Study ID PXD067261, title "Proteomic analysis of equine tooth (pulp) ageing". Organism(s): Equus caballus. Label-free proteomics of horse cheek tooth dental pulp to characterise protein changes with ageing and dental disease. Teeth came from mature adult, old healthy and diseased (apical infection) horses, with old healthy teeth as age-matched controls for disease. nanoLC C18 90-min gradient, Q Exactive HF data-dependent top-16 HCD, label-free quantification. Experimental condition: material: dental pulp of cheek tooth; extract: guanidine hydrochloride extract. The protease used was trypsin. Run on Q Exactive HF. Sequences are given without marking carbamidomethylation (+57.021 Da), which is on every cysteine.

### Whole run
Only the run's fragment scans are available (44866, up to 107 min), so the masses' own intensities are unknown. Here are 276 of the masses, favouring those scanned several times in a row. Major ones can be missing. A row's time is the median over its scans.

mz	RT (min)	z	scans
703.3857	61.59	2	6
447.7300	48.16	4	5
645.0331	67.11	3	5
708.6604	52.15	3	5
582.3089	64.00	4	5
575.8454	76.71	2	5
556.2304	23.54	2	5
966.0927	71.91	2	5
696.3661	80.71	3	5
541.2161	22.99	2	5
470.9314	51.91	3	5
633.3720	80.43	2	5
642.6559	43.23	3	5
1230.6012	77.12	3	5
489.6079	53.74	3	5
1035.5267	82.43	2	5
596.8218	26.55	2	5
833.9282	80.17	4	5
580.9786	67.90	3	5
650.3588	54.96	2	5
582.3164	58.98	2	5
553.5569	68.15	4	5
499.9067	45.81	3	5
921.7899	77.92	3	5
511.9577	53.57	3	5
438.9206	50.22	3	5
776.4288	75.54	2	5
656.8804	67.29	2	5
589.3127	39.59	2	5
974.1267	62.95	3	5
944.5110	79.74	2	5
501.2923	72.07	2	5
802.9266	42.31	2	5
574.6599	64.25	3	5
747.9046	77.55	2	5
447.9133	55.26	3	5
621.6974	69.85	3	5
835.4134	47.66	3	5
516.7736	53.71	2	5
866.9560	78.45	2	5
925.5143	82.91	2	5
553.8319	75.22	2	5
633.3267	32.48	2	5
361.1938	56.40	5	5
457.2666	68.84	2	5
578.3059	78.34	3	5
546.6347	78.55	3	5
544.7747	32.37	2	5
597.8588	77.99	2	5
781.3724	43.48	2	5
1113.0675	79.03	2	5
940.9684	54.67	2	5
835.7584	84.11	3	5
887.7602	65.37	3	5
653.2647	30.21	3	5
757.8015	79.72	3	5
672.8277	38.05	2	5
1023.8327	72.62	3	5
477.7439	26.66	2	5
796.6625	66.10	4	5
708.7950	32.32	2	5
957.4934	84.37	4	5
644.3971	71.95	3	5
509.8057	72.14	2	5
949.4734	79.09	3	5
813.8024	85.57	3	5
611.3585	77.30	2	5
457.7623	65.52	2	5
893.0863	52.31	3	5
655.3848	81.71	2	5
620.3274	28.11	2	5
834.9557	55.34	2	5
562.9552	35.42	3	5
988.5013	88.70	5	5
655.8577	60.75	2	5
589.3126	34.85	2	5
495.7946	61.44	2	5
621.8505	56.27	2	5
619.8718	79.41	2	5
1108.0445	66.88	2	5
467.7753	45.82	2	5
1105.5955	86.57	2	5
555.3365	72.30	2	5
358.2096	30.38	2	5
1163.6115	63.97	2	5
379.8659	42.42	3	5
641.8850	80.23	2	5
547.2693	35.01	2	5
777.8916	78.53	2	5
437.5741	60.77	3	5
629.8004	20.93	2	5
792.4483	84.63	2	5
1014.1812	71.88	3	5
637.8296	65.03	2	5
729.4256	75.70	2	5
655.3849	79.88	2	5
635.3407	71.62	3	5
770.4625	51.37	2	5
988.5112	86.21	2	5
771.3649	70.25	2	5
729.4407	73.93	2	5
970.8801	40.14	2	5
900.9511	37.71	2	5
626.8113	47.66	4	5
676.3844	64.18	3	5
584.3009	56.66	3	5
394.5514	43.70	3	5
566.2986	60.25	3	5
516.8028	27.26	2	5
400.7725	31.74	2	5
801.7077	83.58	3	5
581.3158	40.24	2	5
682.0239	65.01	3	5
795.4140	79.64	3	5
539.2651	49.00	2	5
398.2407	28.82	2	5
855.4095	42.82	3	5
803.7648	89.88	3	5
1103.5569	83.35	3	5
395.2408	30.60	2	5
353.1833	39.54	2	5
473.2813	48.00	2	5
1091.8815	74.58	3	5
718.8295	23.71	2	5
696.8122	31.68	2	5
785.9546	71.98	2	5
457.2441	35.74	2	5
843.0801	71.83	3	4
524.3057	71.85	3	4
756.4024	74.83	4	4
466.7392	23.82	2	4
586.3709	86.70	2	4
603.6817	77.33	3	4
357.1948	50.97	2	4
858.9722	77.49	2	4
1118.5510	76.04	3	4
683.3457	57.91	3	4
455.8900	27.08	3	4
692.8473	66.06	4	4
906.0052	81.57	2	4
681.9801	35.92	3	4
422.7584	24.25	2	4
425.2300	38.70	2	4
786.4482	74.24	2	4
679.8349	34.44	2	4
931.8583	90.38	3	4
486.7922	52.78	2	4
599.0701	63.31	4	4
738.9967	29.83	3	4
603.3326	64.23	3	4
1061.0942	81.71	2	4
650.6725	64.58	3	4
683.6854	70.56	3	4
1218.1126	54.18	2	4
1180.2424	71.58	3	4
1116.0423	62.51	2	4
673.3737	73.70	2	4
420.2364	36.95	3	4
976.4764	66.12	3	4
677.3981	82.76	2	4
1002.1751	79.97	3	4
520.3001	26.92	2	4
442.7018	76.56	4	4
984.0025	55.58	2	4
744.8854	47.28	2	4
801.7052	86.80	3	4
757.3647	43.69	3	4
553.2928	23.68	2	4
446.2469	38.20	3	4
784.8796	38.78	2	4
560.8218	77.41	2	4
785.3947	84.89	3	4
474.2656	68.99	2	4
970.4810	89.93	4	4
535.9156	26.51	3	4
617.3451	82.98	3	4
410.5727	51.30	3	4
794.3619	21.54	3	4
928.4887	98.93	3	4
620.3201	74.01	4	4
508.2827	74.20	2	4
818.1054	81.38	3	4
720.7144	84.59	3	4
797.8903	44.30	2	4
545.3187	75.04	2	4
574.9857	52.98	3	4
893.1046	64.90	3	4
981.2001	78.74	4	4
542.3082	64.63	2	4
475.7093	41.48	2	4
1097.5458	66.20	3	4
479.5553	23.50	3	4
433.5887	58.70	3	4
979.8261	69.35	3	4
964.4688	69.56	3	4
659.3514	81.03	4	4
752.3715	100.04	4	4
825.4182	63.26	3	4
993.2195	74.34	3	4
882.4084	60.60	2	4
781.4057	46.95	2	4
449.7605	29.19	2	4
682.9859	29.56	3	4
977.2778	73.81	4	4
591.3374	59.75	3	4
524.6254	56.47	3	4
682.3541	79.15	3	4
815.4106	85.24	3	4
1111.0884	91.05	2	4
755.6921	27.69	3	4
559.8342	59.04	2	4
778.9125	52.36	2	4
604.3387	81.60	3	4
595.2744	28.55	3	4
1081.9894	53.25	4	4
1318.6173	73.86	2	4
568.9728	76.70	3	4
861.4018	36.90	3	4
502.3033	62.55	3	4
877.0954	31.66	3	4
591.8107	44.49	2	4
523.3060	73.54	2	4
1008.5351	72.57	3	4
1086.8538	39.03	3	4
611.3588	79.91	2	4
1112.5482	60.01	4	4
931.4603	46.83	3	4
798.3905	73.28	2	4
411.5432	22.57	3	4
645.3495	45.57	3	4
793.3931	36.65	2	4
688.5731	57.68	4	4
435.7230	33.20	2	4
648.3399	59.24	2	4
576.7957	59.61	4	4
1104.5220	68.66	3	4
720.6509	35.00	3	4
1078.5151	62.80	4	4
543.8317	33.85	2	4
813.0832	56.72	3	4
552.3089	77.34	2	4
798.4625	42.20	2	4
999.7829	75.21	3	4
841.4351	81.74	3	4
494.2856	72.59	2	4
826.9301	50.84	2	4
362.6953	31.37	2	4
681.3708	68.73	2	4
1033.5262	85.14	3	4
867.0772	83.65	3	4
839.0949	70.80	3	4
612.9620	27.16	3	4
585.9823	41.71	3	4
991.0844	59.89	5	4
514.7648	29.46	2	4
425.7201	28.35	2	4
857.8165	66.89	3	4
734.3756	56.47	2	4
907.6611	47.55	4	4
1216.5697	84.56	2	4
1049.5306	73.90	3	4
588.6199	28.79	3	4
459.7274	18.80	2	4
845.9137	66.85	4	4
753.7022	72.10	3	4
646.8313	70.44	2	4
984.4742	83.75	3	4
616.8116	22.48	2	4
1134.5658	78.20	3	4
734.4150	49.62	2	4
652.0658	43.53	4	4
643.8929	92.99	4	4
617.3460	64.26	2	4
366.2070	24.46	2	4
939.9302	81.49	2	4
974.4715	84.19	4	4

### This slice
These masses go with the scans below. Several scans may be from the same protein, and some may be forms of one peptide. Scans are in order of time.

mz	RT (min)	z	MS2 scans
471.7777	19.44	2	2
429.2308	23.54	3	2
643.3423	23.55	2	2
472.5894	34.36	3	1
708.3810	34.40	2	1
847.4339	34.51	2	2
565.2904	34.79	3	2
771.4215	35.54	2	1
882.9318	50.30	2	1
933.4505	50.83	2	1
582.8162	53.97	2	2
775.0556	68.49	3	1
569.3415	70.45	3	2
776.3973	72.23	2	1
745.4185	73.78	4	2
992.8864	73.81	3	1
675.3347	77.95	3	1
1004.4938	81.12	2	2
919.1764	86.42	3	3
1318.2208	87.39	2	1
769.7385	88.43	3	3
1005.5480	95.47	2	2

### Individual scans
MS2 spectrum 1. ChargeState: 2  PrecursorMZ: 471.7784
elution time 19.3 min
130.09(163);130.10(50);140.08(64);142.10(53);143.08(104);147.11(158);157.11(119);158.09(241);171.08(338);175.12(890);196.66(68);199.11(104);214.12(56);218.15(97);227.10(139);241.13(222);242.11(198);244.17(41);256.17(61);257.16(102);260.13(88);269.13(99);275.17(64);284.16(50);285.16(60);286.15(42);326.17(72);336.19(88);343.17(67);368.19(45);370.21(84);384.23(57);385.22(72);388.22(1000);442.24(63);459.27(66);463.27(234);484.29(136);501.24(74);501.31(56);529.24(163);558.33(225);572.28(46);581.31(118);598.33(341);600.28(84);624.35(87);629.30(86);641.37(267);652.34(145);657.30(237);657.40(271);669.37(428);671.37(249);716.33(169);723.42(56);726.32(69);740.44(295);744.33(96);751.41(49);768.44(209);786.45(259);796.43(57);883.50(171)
Rank 1: REVVNAVR, very strong, 99%
Peak annotations: 157.11 y1-H2O; 158.09 y1-NH3; 175.12 y1; 214.12 int(VN); 257.16 y2-NH3; 269.13 b2-NH3; 285.16 int(VNA); 286.15 b2; 368.19 b3-NH3; 384.23 int(VVNA); 385.22 b3; 442.24 y4-NH3; 459.27 y4; 463.27 precursor-NH3++; 484.29 b4; 581.31 b5-NH3; 598.33 b5; 641.37 a6; 652.34 b6-NH3; 657.40 y6; 669.37 b6; 740.44 a7; 751.41 b7-NH3; 768.44 b7; 786.45 y7

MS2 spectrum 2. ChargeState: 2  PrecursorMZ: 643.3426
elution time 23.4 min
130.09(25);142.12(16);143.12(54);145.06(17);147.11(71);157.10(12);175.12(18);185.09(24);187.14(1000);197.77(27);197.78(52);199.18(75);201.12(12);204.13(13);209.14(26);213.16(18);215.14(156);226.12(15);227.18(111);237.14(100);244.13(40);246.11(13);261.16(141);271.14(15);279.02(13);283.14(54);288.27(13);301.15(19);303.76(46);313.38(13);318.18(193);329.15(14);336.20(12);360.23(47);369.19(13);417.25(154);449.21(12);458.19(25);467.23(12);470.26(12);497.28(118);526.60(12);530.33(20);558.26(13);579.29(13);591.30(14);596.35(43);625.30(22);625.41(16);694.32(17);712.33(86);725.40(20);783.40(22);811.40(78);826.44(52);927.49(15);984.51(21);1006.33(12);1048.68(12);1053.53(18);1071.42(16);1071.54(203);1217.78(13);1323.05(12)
Rank 1: TLSGTTEVHVNK, very strong, 99%
Peak annotations: 130.09 y1-NH3; 145.06 int(SG); 147.11 y1; 187.14 a2; 201.12 int(LS); 209.14 int(VH-CO); 215.14 b2; 237.14 int(VH); 244.13 y2-NH3; 246.11 int(SGT); 261.16 y2; 336.20 int(VHV); 360.23 y3; 467.23 int(TEVH); 497.28 y4; 596.35 y5; 725.40 y6; 826.44 y7; 927.49 y8; 984.51 y9; 1053.53 y10-H2O; 1071.54 y10

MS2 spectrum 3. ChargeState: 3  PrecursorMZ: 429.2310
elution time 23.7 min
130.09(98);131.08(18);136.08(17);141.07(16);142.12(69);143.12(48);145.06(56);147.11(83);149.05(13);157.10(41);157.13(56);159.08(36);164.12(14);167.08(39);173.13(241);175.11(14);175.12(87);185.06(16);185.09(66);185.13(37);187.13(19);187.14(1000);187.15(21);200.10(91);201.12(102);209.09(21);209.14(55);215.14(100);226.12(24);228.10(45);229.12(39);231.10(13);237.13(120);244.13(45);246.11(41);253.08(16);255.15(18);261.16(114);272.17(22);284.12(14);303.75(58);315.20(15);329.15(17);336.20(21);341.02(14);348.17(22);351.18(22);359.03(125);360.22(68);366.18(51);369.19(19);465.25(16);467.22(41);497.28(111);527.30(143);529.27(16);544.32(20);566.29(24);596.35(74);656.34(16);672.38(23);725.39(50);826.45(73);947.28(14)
The same neutral mass as scan 2, in a different charge state and at about the same time. The peaks in common include scan 2's b2, y1, y2, y3, y4, y5, y6 and y7.
Rank 1: TLSGTTEVHVNK, very strong, 99%
Peak annotations: 130.09 y1-NH3; 131.08 y2++; 141.07 int(GT-H2O); 145.06 int(SG); 147.11 y1; 159.08 int(GT); 173.13 int(LS-CO); 187.14 a2; 201.12 int(LS); 209.14 int(VH-CO); 215.14 b2; 228.10 int(SGT-H2O); 229.12 int(EV); 231.10 int(TE); 237.13 int(VH); 244.13 y2-NH3; 246.11 int(SGT); 261.16 y2; 336.20 int(VHV); 348.17 int(EVH-H2O); 351.18 int(HVN); 360.22 y3; 366.18 int(EVH); 465.25 int(EVHV); 467.22 int(TEVH); 497.28 y4; 596.35 y5; 725.39 y6; 826.45 y7

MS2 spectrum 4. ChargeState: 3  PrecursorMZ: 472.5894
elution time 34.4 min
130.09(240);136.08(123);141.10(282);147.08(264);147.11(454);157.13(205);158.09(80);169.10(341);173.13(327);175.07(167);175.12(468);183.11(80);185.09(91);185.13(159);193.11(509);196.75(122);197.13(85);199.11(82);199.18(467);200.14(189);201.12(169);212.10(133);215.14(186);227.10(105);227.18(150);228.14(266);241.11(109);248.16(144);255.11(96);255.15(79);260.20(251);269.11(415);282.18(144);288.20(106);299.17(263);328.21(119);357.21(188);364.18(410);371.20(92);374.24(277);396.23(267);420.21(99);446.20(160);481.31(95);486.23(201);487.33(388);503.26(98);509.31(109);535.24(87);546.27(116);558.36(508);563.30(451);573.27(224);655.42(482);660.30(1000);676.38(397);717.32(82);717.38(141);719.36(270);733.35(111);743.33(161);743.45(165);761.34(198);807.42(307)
Rank 1: SSDRVDTPALNLK, very strong, 99%
Peak annotations: 130.09 y1-NH3; 147.08 a2; 147.11 y1; 175.07 b2; 260.20 y2; 282.18 int(PAL); 299.17 int(ALN); 328.21 y6++; 357.21 y3-NH3; 371.20 int(DRV); 374.24 y3; 396.23 int(PALN); 446.20 b4; 486.23 int(DRVD); 487.33 y4; 509.31 int(PALNL); 558.36 y5; 655.42 y6; 660.30 b6; 733.35 a7; 743.33 b7-H2O; 761.34 b7

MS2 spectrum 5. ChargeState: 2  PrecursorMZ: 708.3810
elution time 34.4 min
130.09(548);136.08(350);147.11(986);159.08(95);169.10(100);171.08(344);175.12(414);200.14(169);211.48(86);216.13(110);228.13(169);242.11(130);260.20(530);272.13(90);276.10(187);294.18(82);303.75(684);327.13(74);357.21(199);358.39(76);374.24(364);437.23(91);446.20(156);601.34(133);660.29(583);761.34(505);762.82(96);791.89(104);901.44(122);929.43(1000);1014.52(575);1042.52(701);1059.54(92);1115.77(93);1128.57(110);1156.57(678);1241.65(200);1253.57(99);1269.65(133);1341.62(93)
Same neutral mass as scan 4, at another charge and at about the same time. Shared peaks include scan 4's b4, b6, b7, y1, y2 and y3.
Rank 1: SSDRVDTPALNLK, very strong, 99%
Peak annotations: 130.09 y1-NH3; 147.11 y1; 169.10 int(PA); 200.14 int(LN-CO); 228.13 int(LN); 260.20 y2; 357.21 y3-NH3; 374.24 y3; 446.20 b4; 660.29 b6; 761.34 b7; 901.44 a9; 929.43 b9; 1014.52 a10; 1042.52 b10; 1128.57 a11; 1156.57 b11; 1241.65 a12; 1269.65 b12

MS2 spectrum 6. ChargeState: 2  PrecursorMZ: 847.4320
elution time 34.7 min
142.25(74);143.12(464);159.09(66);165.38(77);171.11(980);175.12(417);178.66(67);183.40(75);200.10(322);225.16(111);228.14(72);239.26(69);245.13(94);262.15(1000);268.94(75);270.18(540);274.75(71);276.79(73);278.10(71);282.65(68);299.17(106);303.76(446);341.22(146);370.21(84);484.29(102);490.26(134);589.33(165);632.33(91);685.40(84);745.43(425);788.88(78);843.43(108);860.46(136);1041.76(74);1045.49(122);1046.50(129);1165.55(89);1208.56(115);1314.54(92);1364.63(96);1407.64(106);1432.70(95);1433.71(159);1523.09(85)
Rank 1: VAVAQYSDDVRVESR, very strong, 99%
Peak annotations: 143.12 a2; 171.11 b2; 175.12 y1; 200.10 int(AQ); 245.13 y2-NH3; 262.15 y2; 270.18 b3; 299.17 int(VAQ); 341.22 b4; 370.21 int(AVAQ); 490.26 y4; 745.43 y6; 843.43 y7-NH3; 860.46 y7; 1045.49 y9-NH3; 1046.50 y9-NH3 isotope; 1208.56 y10-NH3; 1432.70 b13; 1433.71 b13 isotope

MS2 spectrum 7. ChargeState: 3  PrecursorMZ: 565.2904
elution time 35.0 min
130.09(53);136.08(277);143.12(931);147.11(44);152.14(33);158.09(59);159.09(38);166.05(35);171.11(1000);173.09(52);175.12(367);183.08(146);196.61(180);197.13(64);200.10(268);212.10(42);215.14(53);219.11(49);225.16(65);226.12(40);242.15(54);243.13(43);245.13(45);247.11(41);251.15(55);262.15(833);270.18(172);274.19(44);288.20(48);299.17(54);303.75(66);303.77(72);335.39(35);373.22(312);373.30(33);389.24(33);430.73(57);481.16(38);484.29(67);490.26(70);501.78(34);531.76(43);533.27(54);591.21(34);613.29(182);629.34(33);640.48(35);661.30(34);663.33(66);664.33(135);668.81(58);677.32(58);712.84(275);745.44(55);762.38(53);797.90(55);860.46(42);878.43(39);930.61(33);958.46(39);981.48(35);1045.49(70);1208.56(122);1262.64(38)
The same neutral mass as scan 6, at another charge and at about the same time. The peaks in common include that scan's b2, b3, y1, y2, y4, y6 and y7.
Rank 1: VAVAQYSDDVRVESR, very strong, 99%
Peak annotations: 136.08 Y immonium; 143.12 a2; 158.09 y1-NH3; 171.11 b2; 175.12 y1; 200.10 int(AQ); 242.15 int(AVA); 245.13 y2-NH3; 262.15 y2; 270.18 b3; 299.17 int(VAQ); 373.22 y6++; 430.73 y7++; 481.16 int(YSDD); 484.29 int(VRVE); 490.26 y4; 531.76 y9++; 613.29 y10++; 629.34 y5-NH3; 668.81 y11-NH3++; 677.32 y11++; 712.84 y12++; 745.44 y6; 762.38 y13++; 797.90 y14++; 860.46 y7; 958.46 y8-NH3; 1045.49 y9-NH3; 1208.56 y10-NH3

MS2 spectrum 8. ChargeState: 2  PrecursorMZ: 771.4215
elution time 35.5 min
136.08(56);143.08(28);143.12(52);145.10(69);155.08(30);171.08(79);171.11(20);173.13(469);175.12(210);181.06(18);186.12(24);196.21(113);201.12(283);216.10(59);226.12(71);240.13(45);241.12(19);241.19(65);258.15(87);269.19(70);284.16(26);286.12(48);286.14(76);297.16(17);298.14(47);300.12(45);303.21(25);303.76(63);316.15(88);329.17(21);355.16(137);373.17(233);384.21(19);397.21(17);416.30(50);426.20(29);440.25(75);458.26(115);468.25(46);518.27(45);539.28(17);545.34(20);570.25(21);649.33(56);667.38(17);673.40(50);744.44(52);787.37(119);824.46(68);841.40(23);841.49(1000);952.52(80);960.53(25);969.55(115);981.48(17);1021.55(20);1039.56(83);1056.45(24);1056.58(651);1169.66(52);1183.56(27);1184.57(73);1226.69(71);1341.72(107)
Rank 1: SLDGISQPAQELKR, very strong, 99%
Peak annotations: 143.12 int(GI-CO); 171.11 int(GI); 173.13 a2; 175.12 y1; 201.12 b2; 216.10 int(SQ); 226.12 int(QP); 240.13 int(GIS-H2O); 258.15 int(GIS); 286.14 int(LDG); 297.16 int(QPA); 298.14 b3-H2O; 303.21 y2; 316.15 b3; 355.16 b4-H2O; 373.17 b4; 416.30 y3; 426.20 int(PAQE); 468.25 b5-H2O; 539.28 int(PAQEL); 545.34 y4; 667.38 int(PAQELK); 673.40 y5; 744.44 y6; 824.46 y7-NH3; 841.49 y7; 952.52 y8-NH3; 969.55 y8; 1039.56 y9-NH3; 1056.58 y9; 1169.66 y10; 1226.69 y11; 1341.72 y12

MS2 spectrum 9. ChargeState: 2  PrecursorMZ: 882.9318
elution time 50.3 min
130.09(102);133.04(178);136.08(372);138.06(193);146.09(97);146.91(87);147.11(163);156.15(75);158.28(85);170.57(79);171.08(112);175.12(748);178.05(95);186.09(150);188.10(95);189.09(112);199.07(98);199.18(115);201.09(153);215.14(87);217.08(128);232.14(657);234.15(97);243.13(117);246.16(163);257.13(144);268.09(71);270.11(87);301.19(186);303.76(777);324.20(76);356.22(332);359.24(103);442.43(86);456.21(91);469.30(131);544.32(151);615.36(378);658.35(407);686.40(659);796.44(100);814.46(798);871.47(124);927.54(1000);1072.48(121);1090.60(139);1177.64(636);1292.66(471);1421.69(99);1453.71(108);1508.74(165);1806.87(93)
Rank 1: AGQSEDSYLQAANALAR, very strong, 99%
Peak annotations: 136.08 Y immonium; 175.12 y1; 186.09 int(GQ); 189.09 int(SE-CO); 199.07 int(SE-H2O); 217.08 int(SE); 246.16 y2; 257.13 b3; 359.24 y3; 544.32 y5; 615.36 y6; 686.40 y7; 814.46 y8; 927.54 y9; 1090.60 y10; 1177.64 y11; 1292.66 y12; 1421.69 y13; 1508.74 y14

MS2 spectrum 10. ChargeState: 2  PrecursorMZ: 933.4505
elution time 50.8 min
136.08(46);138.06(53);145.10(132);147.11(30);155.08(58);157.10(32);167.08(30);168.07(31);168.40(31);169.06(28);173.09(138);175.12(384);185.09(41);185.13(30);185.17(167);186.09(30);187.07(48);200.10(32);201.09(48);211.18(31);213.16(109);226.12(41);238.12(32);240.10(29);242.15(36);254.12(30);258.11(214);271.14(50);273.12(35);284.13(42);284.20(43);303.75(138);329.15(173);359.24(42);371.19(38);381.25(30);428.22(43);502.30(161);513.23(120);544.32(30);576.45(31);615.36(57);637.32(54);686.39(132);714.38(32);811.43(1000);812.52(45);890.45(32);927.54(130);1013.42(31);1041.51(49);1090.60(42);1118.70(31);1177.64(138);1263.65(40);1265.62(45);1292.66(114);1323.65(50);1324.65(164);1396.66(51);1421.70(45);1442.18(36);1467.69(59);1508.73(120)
Relative to scan 9, the neutral mass is about 101.04 Da heavier. Recurring here: that scan's y6, y7, y9, y10, y11, y12, y13 and y14.
Rank 1: TAGQSEDSYLQAANALAR, strong, 90%
Peak annotations: 136.08 Y immonium; 145.10 a2; 155.08 b2-H2O; 173.09 b2; 175.12 y1; 271.14 int(QAA); 273.12 int(GQS); 359.24 y3; 544.32 y5; 615.36 y6; 686.39 y7; 927.54 y9; 1090.60 y10; 1177.64 y11; 1292.66 y12; 1421.70 y13; 1508.73 y14

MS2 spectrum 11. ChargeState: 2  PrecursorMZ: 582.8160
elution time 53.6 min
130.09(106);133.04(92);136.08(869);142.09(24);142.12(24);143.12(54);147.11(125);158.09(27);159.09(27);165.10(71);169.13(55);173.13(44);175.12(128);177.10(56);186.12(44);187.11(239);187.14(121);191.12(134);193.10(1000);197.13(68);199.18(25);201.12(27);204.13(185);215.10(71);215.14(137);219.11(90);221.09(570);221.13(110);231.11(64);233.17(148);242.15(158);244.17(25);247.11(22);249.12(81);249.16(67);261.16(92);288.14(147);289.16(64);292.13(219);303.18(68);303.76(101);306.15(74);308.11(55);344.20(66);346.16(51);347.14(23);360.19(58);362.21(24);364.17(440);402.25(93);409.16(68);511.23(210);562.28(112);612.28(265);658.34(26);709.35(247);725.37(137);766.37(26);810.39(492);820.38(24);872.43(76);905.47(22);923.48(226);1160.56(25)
Rank 1: AGILTFCVGAR, very strong, 99%
Peak annotations: 133.04 C(cam) immonium; 158.09 y1-NH3; 175.12 y1; 242.15 b3; 303.18 y3; 402.25 y4; 562.28 y5; 709.35 y6; 810.39 y7; 905.47 y8-H2O; 923.48 y8

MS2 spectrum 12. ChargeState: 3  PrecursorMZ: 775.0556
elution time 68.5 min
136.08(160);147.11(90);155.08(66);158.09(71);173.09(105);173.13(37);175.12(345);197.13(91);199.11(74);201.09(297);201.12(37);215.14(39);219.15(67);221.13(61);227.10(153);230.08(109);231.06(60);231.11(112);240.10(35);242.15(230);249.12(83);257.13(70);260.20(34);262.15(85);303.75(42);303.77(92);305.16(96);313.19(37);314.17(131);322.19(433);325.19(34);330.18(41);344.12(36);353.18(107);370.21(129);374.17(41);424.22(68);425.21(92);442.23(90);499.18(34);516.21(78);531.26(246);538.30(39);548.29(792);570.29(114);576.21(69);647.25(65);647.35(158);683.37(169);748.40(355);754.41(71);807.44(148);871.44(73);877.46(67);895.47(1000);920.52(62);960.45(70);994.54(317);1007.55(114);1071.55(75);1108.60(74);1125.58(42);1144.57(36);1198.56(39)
Rank 1: AELQQIATNDNMVFTVPEFR, very strong, 99%
Peak annotations: 158.09 y1-NH3; 173.09 a2; 173.13 int(TV-CO); 175.12 y1; 197.13 int(VP); 199.11 int(PE-CO); 201.09 b2; 201.12 int(TV); 221.13 int(FT-CO); 227.10 int(PE); 230.08 int(ND); 231.11 int(FT-H2O); 242.15 int(LQ); 249.12 int(FT); 257.13 int(QQ); 305.16 y2-NH3; 313.19 int(QIA); 314.17 b3; 322.19 y2; 344.12 int(NDN); 370.21 int(LQQ); 374.17 int(PEF); 424.22 b4-H2O; 442.23 b4; 531.26 y4-NH3; 548.29 y4; 570.29 b5; 647.35 y5; 683.37 b6; 748.40 y6; 754.41 b7; 877.46 y7-H2O; 895.47 y7; 994.54 y8; 1125.58 y9

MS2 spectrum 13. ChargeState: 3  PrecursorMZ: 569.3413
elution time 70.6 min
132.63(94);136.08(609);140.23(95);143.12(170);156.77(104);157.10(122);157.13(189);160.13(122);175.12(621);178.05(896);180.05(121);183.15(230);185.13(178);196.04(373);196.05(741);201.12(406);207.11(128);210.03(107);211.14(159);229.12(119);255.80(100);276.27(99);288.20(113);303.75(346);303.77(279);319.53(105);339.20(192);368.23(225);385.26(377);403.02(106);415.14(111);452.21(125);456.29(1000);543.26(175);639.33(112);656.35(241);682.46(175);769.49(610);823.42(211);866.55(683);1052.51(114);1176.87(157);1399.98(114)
Rank 1: IAPLQGM(+15.99)LPSLLAPLR, very strong, 99%
Peak annotations: 157.13 a2; 175.12 y1; 185.13 b2; 288.20 y2; 339.20 int(PLQ); 368.23 y3-NH3; 385.26 y3; 456.29 y4; 543.26 int(PLQGM(+15.99)); 656.35 int(PLQGM(+15.99)L); 682.46 y6; 769.49 y7; 866.55 y8

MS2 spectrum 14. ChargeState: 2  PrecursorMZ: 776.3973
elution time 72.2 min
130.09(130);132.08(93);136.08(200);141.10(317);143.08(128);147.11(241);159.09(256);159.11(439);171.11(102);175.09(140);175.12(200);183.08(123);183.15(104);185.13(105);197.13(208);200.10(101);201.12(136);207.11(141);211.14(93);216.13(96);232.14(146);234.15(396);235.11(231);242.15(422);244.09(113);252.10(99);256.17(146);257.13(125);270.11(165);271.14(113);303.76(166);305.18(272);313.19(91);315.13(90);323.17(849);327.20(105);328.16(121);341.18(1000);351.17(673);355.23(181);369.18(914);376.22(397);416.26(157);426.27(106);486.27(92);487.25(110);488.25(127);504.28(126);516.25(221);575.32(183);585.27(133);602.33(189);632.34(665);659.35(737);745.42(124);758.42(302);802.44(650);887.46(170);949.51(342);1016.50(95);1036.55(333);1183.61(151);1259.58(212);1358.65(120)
Rank 1: (-17.03)-QASVFSFGLGAQAASK, very strong, 99%
Peak annotations: 130.09 y1-NH3; 147.11 y1; 171.11 int(GL); 183.08 b2; 200.10 int(AQ); 207.11 int(FS-CO); 216.13 y2-H2O; 234.15 y2; 235.11 int(FS); 252.10 b3-H2O; 257.13 int(GAQ); 270.11 b3; 271.14 int(AQA); 305.18 y3; 328.16 int(GAQA); 341.18 a4; 351.17 b4-H2O; 369.18 b4; 376.22 y4; 486.27 y5-H2O; 487.25 y5-NH3; 488.25 a5; 504.28 y5; 516.25 b5; 575.32 y6; 585.27 b6-H2O; 632.34 y7; 745.42 y8; 802.44 y9; 949.51 y10; 1036.55 y11; 1183.61 y12
Probable second peptide in the scan: AAVLALWDKVNEEEVGGEALGR, charge 3, m/z 776.08; its peaks: 143.08 b2; 175.12 y1; 232.14 y2; 242.15 b3; 355.23 b4; 416.26 y4; 426.27 b5; 602.33 y6; 659.35 y7; 758.42 y8; 887.46 y9; 1016.50 y10; 1259.58 y12; 1358.65 y13

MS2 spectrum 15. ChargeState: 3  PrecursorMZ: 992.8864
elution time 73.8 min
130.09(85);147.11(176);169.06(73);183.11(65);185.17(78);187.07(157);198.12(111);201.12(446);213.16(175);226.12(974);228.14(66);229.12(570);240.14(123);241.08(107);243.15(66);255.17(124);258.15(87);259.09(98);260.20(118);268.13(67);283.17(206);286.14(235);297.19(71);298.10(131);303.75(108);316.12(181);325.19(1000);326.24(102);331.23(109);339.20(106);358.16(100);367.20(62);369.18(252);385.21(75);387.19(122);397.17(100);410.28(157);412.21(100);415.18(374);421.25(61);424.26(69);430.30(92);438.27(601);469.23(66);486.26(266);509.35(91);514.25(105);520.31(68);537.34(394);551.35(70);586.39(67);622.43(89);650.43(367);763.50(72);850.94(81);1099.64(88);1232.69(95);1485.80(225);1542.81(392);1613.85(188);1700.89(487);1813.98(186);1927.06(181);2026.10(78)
Rank 1: VEEGVPQVLVLISAGPSSDEIRDGVVALK, very strong, 99%
Peak annotations: 130.09 y1-NH3; 147.11 y1; 201.12 a2; 226.12 int(AGP); 229.12 b2; 260.20 y2; 268.13 int(EGV-H2O); 286.14 int(EGV); 298.10 int(EEG-H2O); 316.12 int(EEG); 325.19 int(VPQ); 326.24 int(LVL); 331.23 y3; 358.16 b3; 387.19 a4; 397.17 b4-H2O; 415.18 b4; 424.26 int(VPQV); 430.30 y4; 438.27 int(PQVL); 486.26 a5; 514.25 b5; 537.34 int(PQVLV); 586.39 y6; 650.43 int(PQVLVL); 850.94 y17++; 1099.64 y10; 1485.80 y14; 1542.81 y15; 1613.85 y16; 1700.89 y17; 1813.98 y18; 1927.06 y19; 2026.10 y20

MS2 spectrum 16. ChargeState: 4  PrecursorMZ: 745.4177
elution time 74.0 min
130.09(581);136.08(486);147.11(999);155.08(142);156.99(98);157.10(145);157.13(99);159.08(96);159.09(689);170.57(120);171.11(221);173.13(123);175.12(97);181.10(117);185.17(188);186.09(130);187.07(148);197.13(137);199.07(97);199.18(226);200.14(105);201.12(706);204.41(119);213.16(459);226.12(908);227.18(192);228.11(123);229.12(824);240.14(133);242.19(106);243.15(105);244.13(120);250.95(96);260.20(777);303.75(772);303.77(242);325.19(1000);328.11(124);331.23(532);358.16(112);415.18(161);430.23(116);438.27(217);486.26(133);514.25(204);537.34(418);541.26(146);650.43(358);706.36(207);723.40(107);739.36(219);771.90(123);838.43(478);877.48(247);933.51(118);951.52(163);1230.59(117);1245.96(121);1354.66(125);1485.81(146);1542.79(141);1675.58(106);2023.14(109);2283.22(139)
Rank 1: VEEGVPQVLVLISAGPSSDEIRDGVVALK selected as M+2, strong, 90%
Peak annotations: 130.09 y1-NH3; 147.11 y1; 201.12 a2; 226.12 int(AGP); 229.12 b2; 242.19 y2-H2O; 260.20 y2; 325.19 int(VPQ); 331.23 y3; 358.16 b3; 415.18 b4; 438.27 int(PQVL); 486.26 a5; 514.25 b5; 537.34 int(PQVLV); 650.43 int(PQVLVL); 739.36 b7; 771.90 y15++; 838.43 b8; 933.51 b9-H2O; 951.52 b9; 1485.81 y14

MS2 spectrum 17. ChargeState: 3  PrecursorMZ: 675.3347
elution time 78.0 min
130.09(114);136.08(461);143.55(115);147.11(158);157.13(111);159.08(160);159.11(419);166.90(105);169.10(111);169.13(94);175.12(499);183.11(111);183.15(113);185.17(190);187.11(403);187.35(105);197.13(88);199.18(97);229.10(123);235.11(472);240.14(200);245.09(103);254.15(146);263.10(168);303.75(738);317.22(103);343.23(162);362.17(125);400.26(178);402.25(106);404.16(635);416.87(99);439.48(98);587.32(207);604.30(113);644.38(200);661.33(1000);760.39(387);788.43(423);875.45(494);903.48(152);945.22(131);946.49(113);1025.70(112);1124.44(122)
Rank 1: DFVM(+15.99)NIVNSLDVGSDNIR, strong, 90%
Peak annotations: 175.12 y1; 235.11 a2; 245.09 b2-H2O; 263.10 b2; 362.17 b3; 402.25 y3; 604.30 y5; 661.33 y6; 760.39 y7

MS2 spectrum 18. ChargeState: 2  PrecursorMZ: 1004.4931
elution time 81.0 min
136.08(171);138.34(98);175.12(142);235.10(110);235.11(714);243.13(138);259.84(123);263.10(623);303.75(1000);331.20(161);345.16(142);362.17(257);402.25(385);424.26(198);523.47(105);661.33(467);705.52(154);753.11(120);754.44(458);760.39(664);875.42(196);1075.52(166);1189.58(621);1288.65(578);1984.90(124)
Against scan 17, the neutral mass is about 16.01 Da lighter. Shared peaks include scan 17's b2, b3, y1, y3, y6 and y7.
Rank 1: DFVMNIVNSLDVGSDNIR, very strong, 99%
Peak annotations: 175.12 y1; 235.11 a2; 263.10 b2; 345.16 int(VMN); 362.17 b3; 402.25 y3; 661.33 y6; 760.39 y7; 875.42 y8; 1075.52 y10; 1189.58 y11; 1288.65 y12

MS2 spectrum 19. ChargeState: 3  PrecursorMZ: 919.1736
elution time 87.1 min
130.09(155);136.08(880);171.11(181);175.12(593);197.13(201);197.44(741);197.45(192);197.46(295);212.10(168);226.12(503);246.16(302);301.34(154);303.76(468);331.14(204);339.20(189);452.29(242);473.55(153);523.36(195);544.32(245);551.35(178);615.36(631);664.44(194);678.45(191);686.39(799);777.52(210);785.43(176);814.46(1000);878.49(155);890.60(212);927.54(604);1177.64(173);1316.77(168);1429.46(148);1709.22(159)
Compared with scan 10, the neutral mass is about 889.61 Da heavier. Recurring here: that scan's y1, y5, y6, y7, y9 and y11.
Rank 1: VPQLLLLLTAGQSEDSYLQAANALAR, very strong, 99%
Peak annotations: 136.08 Y immonium; 175.12 y1; 197.13 b2; 226.12 int(PQ); 246.16 y2; 339.20 int(PQL); 452.29 int(PQLL); 523.36 a5; 544.32 y5; 551.35 b5; 615.36 y6; 664.44 b6; 678.45 int(PQLLLL); 686.39 y7; 777.52 b7; 814.46 y8; 890.60 b8; 927.54 y9; 1177.64 y11

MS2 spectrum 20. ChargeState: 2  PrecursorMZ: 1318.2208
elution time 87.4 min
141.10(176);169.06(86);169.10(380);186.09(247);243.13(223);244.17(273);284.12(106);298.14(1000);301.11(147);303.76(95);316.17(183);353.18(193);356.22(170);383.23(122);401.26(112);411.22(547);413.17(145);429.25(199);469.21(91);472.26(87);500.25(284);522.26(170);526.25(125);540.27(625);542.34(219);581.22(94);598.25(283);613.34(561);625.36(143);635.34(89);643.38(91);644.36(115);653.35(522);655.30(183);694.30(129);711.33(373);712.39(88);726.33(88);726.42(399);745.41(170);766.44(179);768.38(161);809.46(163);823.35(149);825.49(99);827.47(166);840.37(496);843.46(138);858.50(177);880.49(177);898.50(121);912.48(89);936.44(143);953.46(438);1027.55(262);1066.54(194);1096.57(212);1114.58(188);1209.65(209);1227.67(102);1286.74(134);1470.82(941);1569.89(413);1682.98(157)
Rank 1: NADPAELELIVPSPAFILTAESLPK, very strong, 99%
Peak annotations: 169.06 b2-NH3; 186.09 b2; 244.17 y2; 284.12 int(ADP); 298.14 int(PAE); 301.11 b3; 316.17 int(PAF); 353.18 int(PSPA); 356.22 int(LEL); 411.22 int(PAEL); 413.17 int(DPAE); 429.25 int(PAFI); 469.21 b5; 500.25 int(PSPAF); 540.27 int(PAELE); 542.34 int(PAFIL); 581.22 b6-NH3; 598.25 b6; 613.34 int(PSPAFI); 643.38 int(PAFILT); 644.36 y6; 653.35 int(PAELEL); 694.30 b7-NH3; 711.33 b7; 745.41 y7; 823.35 b8-NH3; 840.37 b8; 858.50 y8; 936.44 b9-NH3; 953.46 b9; 1066.54 b10; 1286.74 y12; 1470.82 y14; 1569.89 y15; 1682.98 y16

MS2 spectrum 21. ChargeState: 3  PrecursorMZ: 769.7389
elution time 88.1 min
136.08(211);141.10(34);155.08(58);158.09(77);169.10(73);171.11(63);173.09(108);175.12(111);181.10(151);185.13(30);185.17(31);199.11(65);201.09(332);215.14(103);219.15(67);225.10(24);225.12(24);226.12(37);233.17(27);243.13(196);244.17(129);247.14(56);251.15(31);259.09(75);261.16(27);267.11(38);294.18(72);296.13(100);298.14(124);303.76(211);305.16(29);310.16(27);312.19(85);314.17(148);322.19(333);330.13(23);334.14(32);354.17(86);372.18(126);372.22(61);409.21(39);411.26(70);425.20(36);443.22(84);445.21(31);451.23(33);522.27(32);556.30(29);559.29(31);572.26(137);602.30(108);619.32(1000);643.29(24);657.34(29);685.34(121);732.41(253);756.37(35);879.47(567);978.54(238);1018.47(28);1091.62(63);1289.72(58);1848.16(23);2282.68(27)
Rank 1: AELEEIAFDPTLVFIPAEFR, very strong, 99%
Peak annotations: 141.10 int(PA-CO); 158.09 y1-NH3; 169.10 int(PA); 171.11 int(PT-CO); 173.09 a2; 175.12 y1; 181.10 int(PT-H2O); 185.13 int(IA); 199.11 int(PT); 201.09 b2; 215.14 int(TL); 219.15 int(VF-CO); 225.12 int(EL-H2O); 226.12 y3++; 233.17 int(FI-CO); 243.13 int(EL); 247.14 int(VF); 259.09 int(EE); 261.16 int(FI); 294.18 int(PTL-H2O); 298.14 int(PAE); 305.16 y2-NH3; 310.16 y5++; 312.19 int(PTL); 314.17 b3; 322.19 y2; 334.14 int(AFD); 354.17 int(ELE-H2O); 372.18 int(ELE); 411.26 int(PTLV); 425.20 b4-H2O; 443.22 b4; 445.21 int(PAEF); 451.23 y3; 522.27 y4; 572.26 b5; 602.30 y5-NH3; 619.32 y5; 657.34 a6; 685.34 b6; 732.41 y6; 756.37 b7; 879.47 y7; 978.54 y8; 1018.47 b9; 1091.62 y9; 1289.72 y11

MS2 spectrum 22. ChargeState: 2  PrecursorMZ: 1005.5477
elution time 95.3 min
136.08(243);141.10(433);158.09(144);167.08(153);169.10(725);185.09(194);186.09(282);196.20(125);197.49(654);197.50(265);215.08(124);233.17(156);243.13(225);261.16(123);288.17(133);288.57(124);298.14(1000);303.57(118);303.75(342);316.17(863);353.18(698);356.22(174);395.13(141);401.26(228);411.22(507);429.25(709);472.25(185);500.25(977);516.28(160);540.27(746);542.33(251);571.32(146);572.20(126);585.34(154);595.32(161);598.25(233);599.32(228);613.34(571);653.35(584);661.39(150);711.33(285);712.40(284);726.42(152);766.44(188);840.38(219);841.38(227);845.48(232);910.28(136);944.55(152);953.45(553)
Against scan 20, the neutral mass is about 625.35 Da lighter. Recurring here: scan 20's b2, b6, b7, b8 and b9. Moved by the same mass: that scan's y12 to 661.39 (y6 here), y14 to 845.48 (y8 here), y15 to 944.55 (y9 here).
Rank 1: NADPAELELIVPSPAFILT, strong, 90%
Peak annotations: 158.09 a2; 186.09 b2; 598.25 b6; 661.39 y6; 711.33 b7; 840.38 b8; 841.38 b8 isotope; 845.48 y8; 944.55 y9; 953.45 b9

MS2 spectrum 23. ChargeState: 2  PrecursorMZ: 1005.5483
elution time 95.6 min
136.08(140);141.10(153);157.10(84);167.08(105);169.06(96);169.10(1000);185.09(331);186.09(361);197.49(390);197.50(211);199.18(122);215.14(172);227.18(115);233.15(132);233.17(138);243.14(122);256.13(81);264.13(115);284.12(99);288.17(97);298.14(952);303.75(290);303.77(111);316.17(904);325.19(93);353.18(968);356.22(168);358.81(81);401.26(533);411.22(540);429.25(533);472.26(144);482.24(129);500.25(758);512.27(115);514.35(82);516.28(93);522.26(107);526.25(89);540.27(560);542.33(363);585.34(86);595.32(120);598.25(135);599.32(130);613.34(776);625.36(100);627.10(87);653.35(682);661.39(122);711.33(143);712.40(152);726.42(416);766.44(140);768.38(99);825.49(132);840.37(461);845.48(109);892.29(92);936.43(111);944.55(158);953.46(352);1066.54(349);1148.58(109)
Same precursor as scan 22 and at about the same time. The peaks in common include scan 22's b2, b6, b7, b8, b9, y6, y8 and y9.
Rank 1: NADPAELELIVPSPAFILT, very strong, 99%
Peak annotations: 169.06 b2-NH3; 186.09 b2; 215.14 y2-H2O; 233.15 y2; 598.25 b6; 661.39 y6; 711.33 b7; 840.37 b8; 845.48 y8; 936.43 b9-NH3; 944.55 y9; 953.46 b9; 1066.54 b10; 1148.58 b11-NH3

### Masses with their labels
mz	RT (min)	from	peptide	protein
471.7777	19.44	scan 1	REVVNAVR	COL6A3
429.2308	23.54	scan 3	TLSGTTEVHVNK	COL6A3
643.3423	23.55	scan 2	TLSGTTEVHVNK	COL6A3
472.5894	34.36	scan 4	SSDRVDTPALNLK	COL6A3
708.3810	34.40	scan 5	SSDRVDTPALNLK	COL6A3
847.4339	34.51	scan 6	VAVAQYSDDVRVESR	COL6A3
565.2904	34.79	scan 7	VAVAQYSDDVRVESR	COL6A3
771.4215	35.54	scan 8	SLDGISQPAQELKR	COL6A3
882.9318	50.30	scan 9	AGQSEDSYLQAANALAR	COL6A3
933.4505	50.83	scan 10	TAGQSEDSYLQAANALAR	COL6A3
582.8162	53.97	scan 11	AGILTFCVGAR	COL6A3
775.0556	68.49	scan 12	AELQQIATNDNMVFTVPEFR	COL6A3
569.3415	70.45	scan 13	IAPLQGM(+15.99)LPSLLAPLR	COL6A3
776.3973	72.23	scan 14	(-17.03)-QASVFSFGLGAQAASK	COL6A3
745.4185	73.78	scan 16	VEEGVPQVLVLISAGPSSDEIRDGVVALK selected as M+2	COL6A3
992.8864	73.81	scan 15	VEEGVPQVLVLISAGPSSDEIRDGVVALK	COL6A3
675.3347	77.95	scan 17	DFVM(+15.99)NIVNSLDVGSDNIR	COL6A3
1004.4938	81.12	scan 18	DFVMNIVNSLDVGSDNIR	COL6A3
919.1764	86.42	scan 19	VPQLLLLLTAGQSEDSYLQAANALAR	COL6A3
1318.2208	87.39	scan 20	NADPAELELIVPSPAFILTAESLPK	COL6A3
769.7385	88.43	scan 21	AELEEIAFDPTLVFIPAEFR	COL6A3
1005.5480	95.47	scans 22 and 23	NADPAELELIVPSPAFILT	COL6A3

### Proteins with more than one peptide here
- Scans 1, 2, 3, 4, 5, 6, 7, 8, 9, 10, 11, 12, 13, 14, 15, 16, 17, 18, 19, 20, 21, 22 and 23: 17 peptides of Collagen alpha-3(VI) chain (COL6A3, A0A5F5PTP6). These scans cover residues 448-512, 612-619, 667-680, 696-743, 766-783, 849-885, 981-995, 1058-1070 and 1083-1107 of its 3273 residues.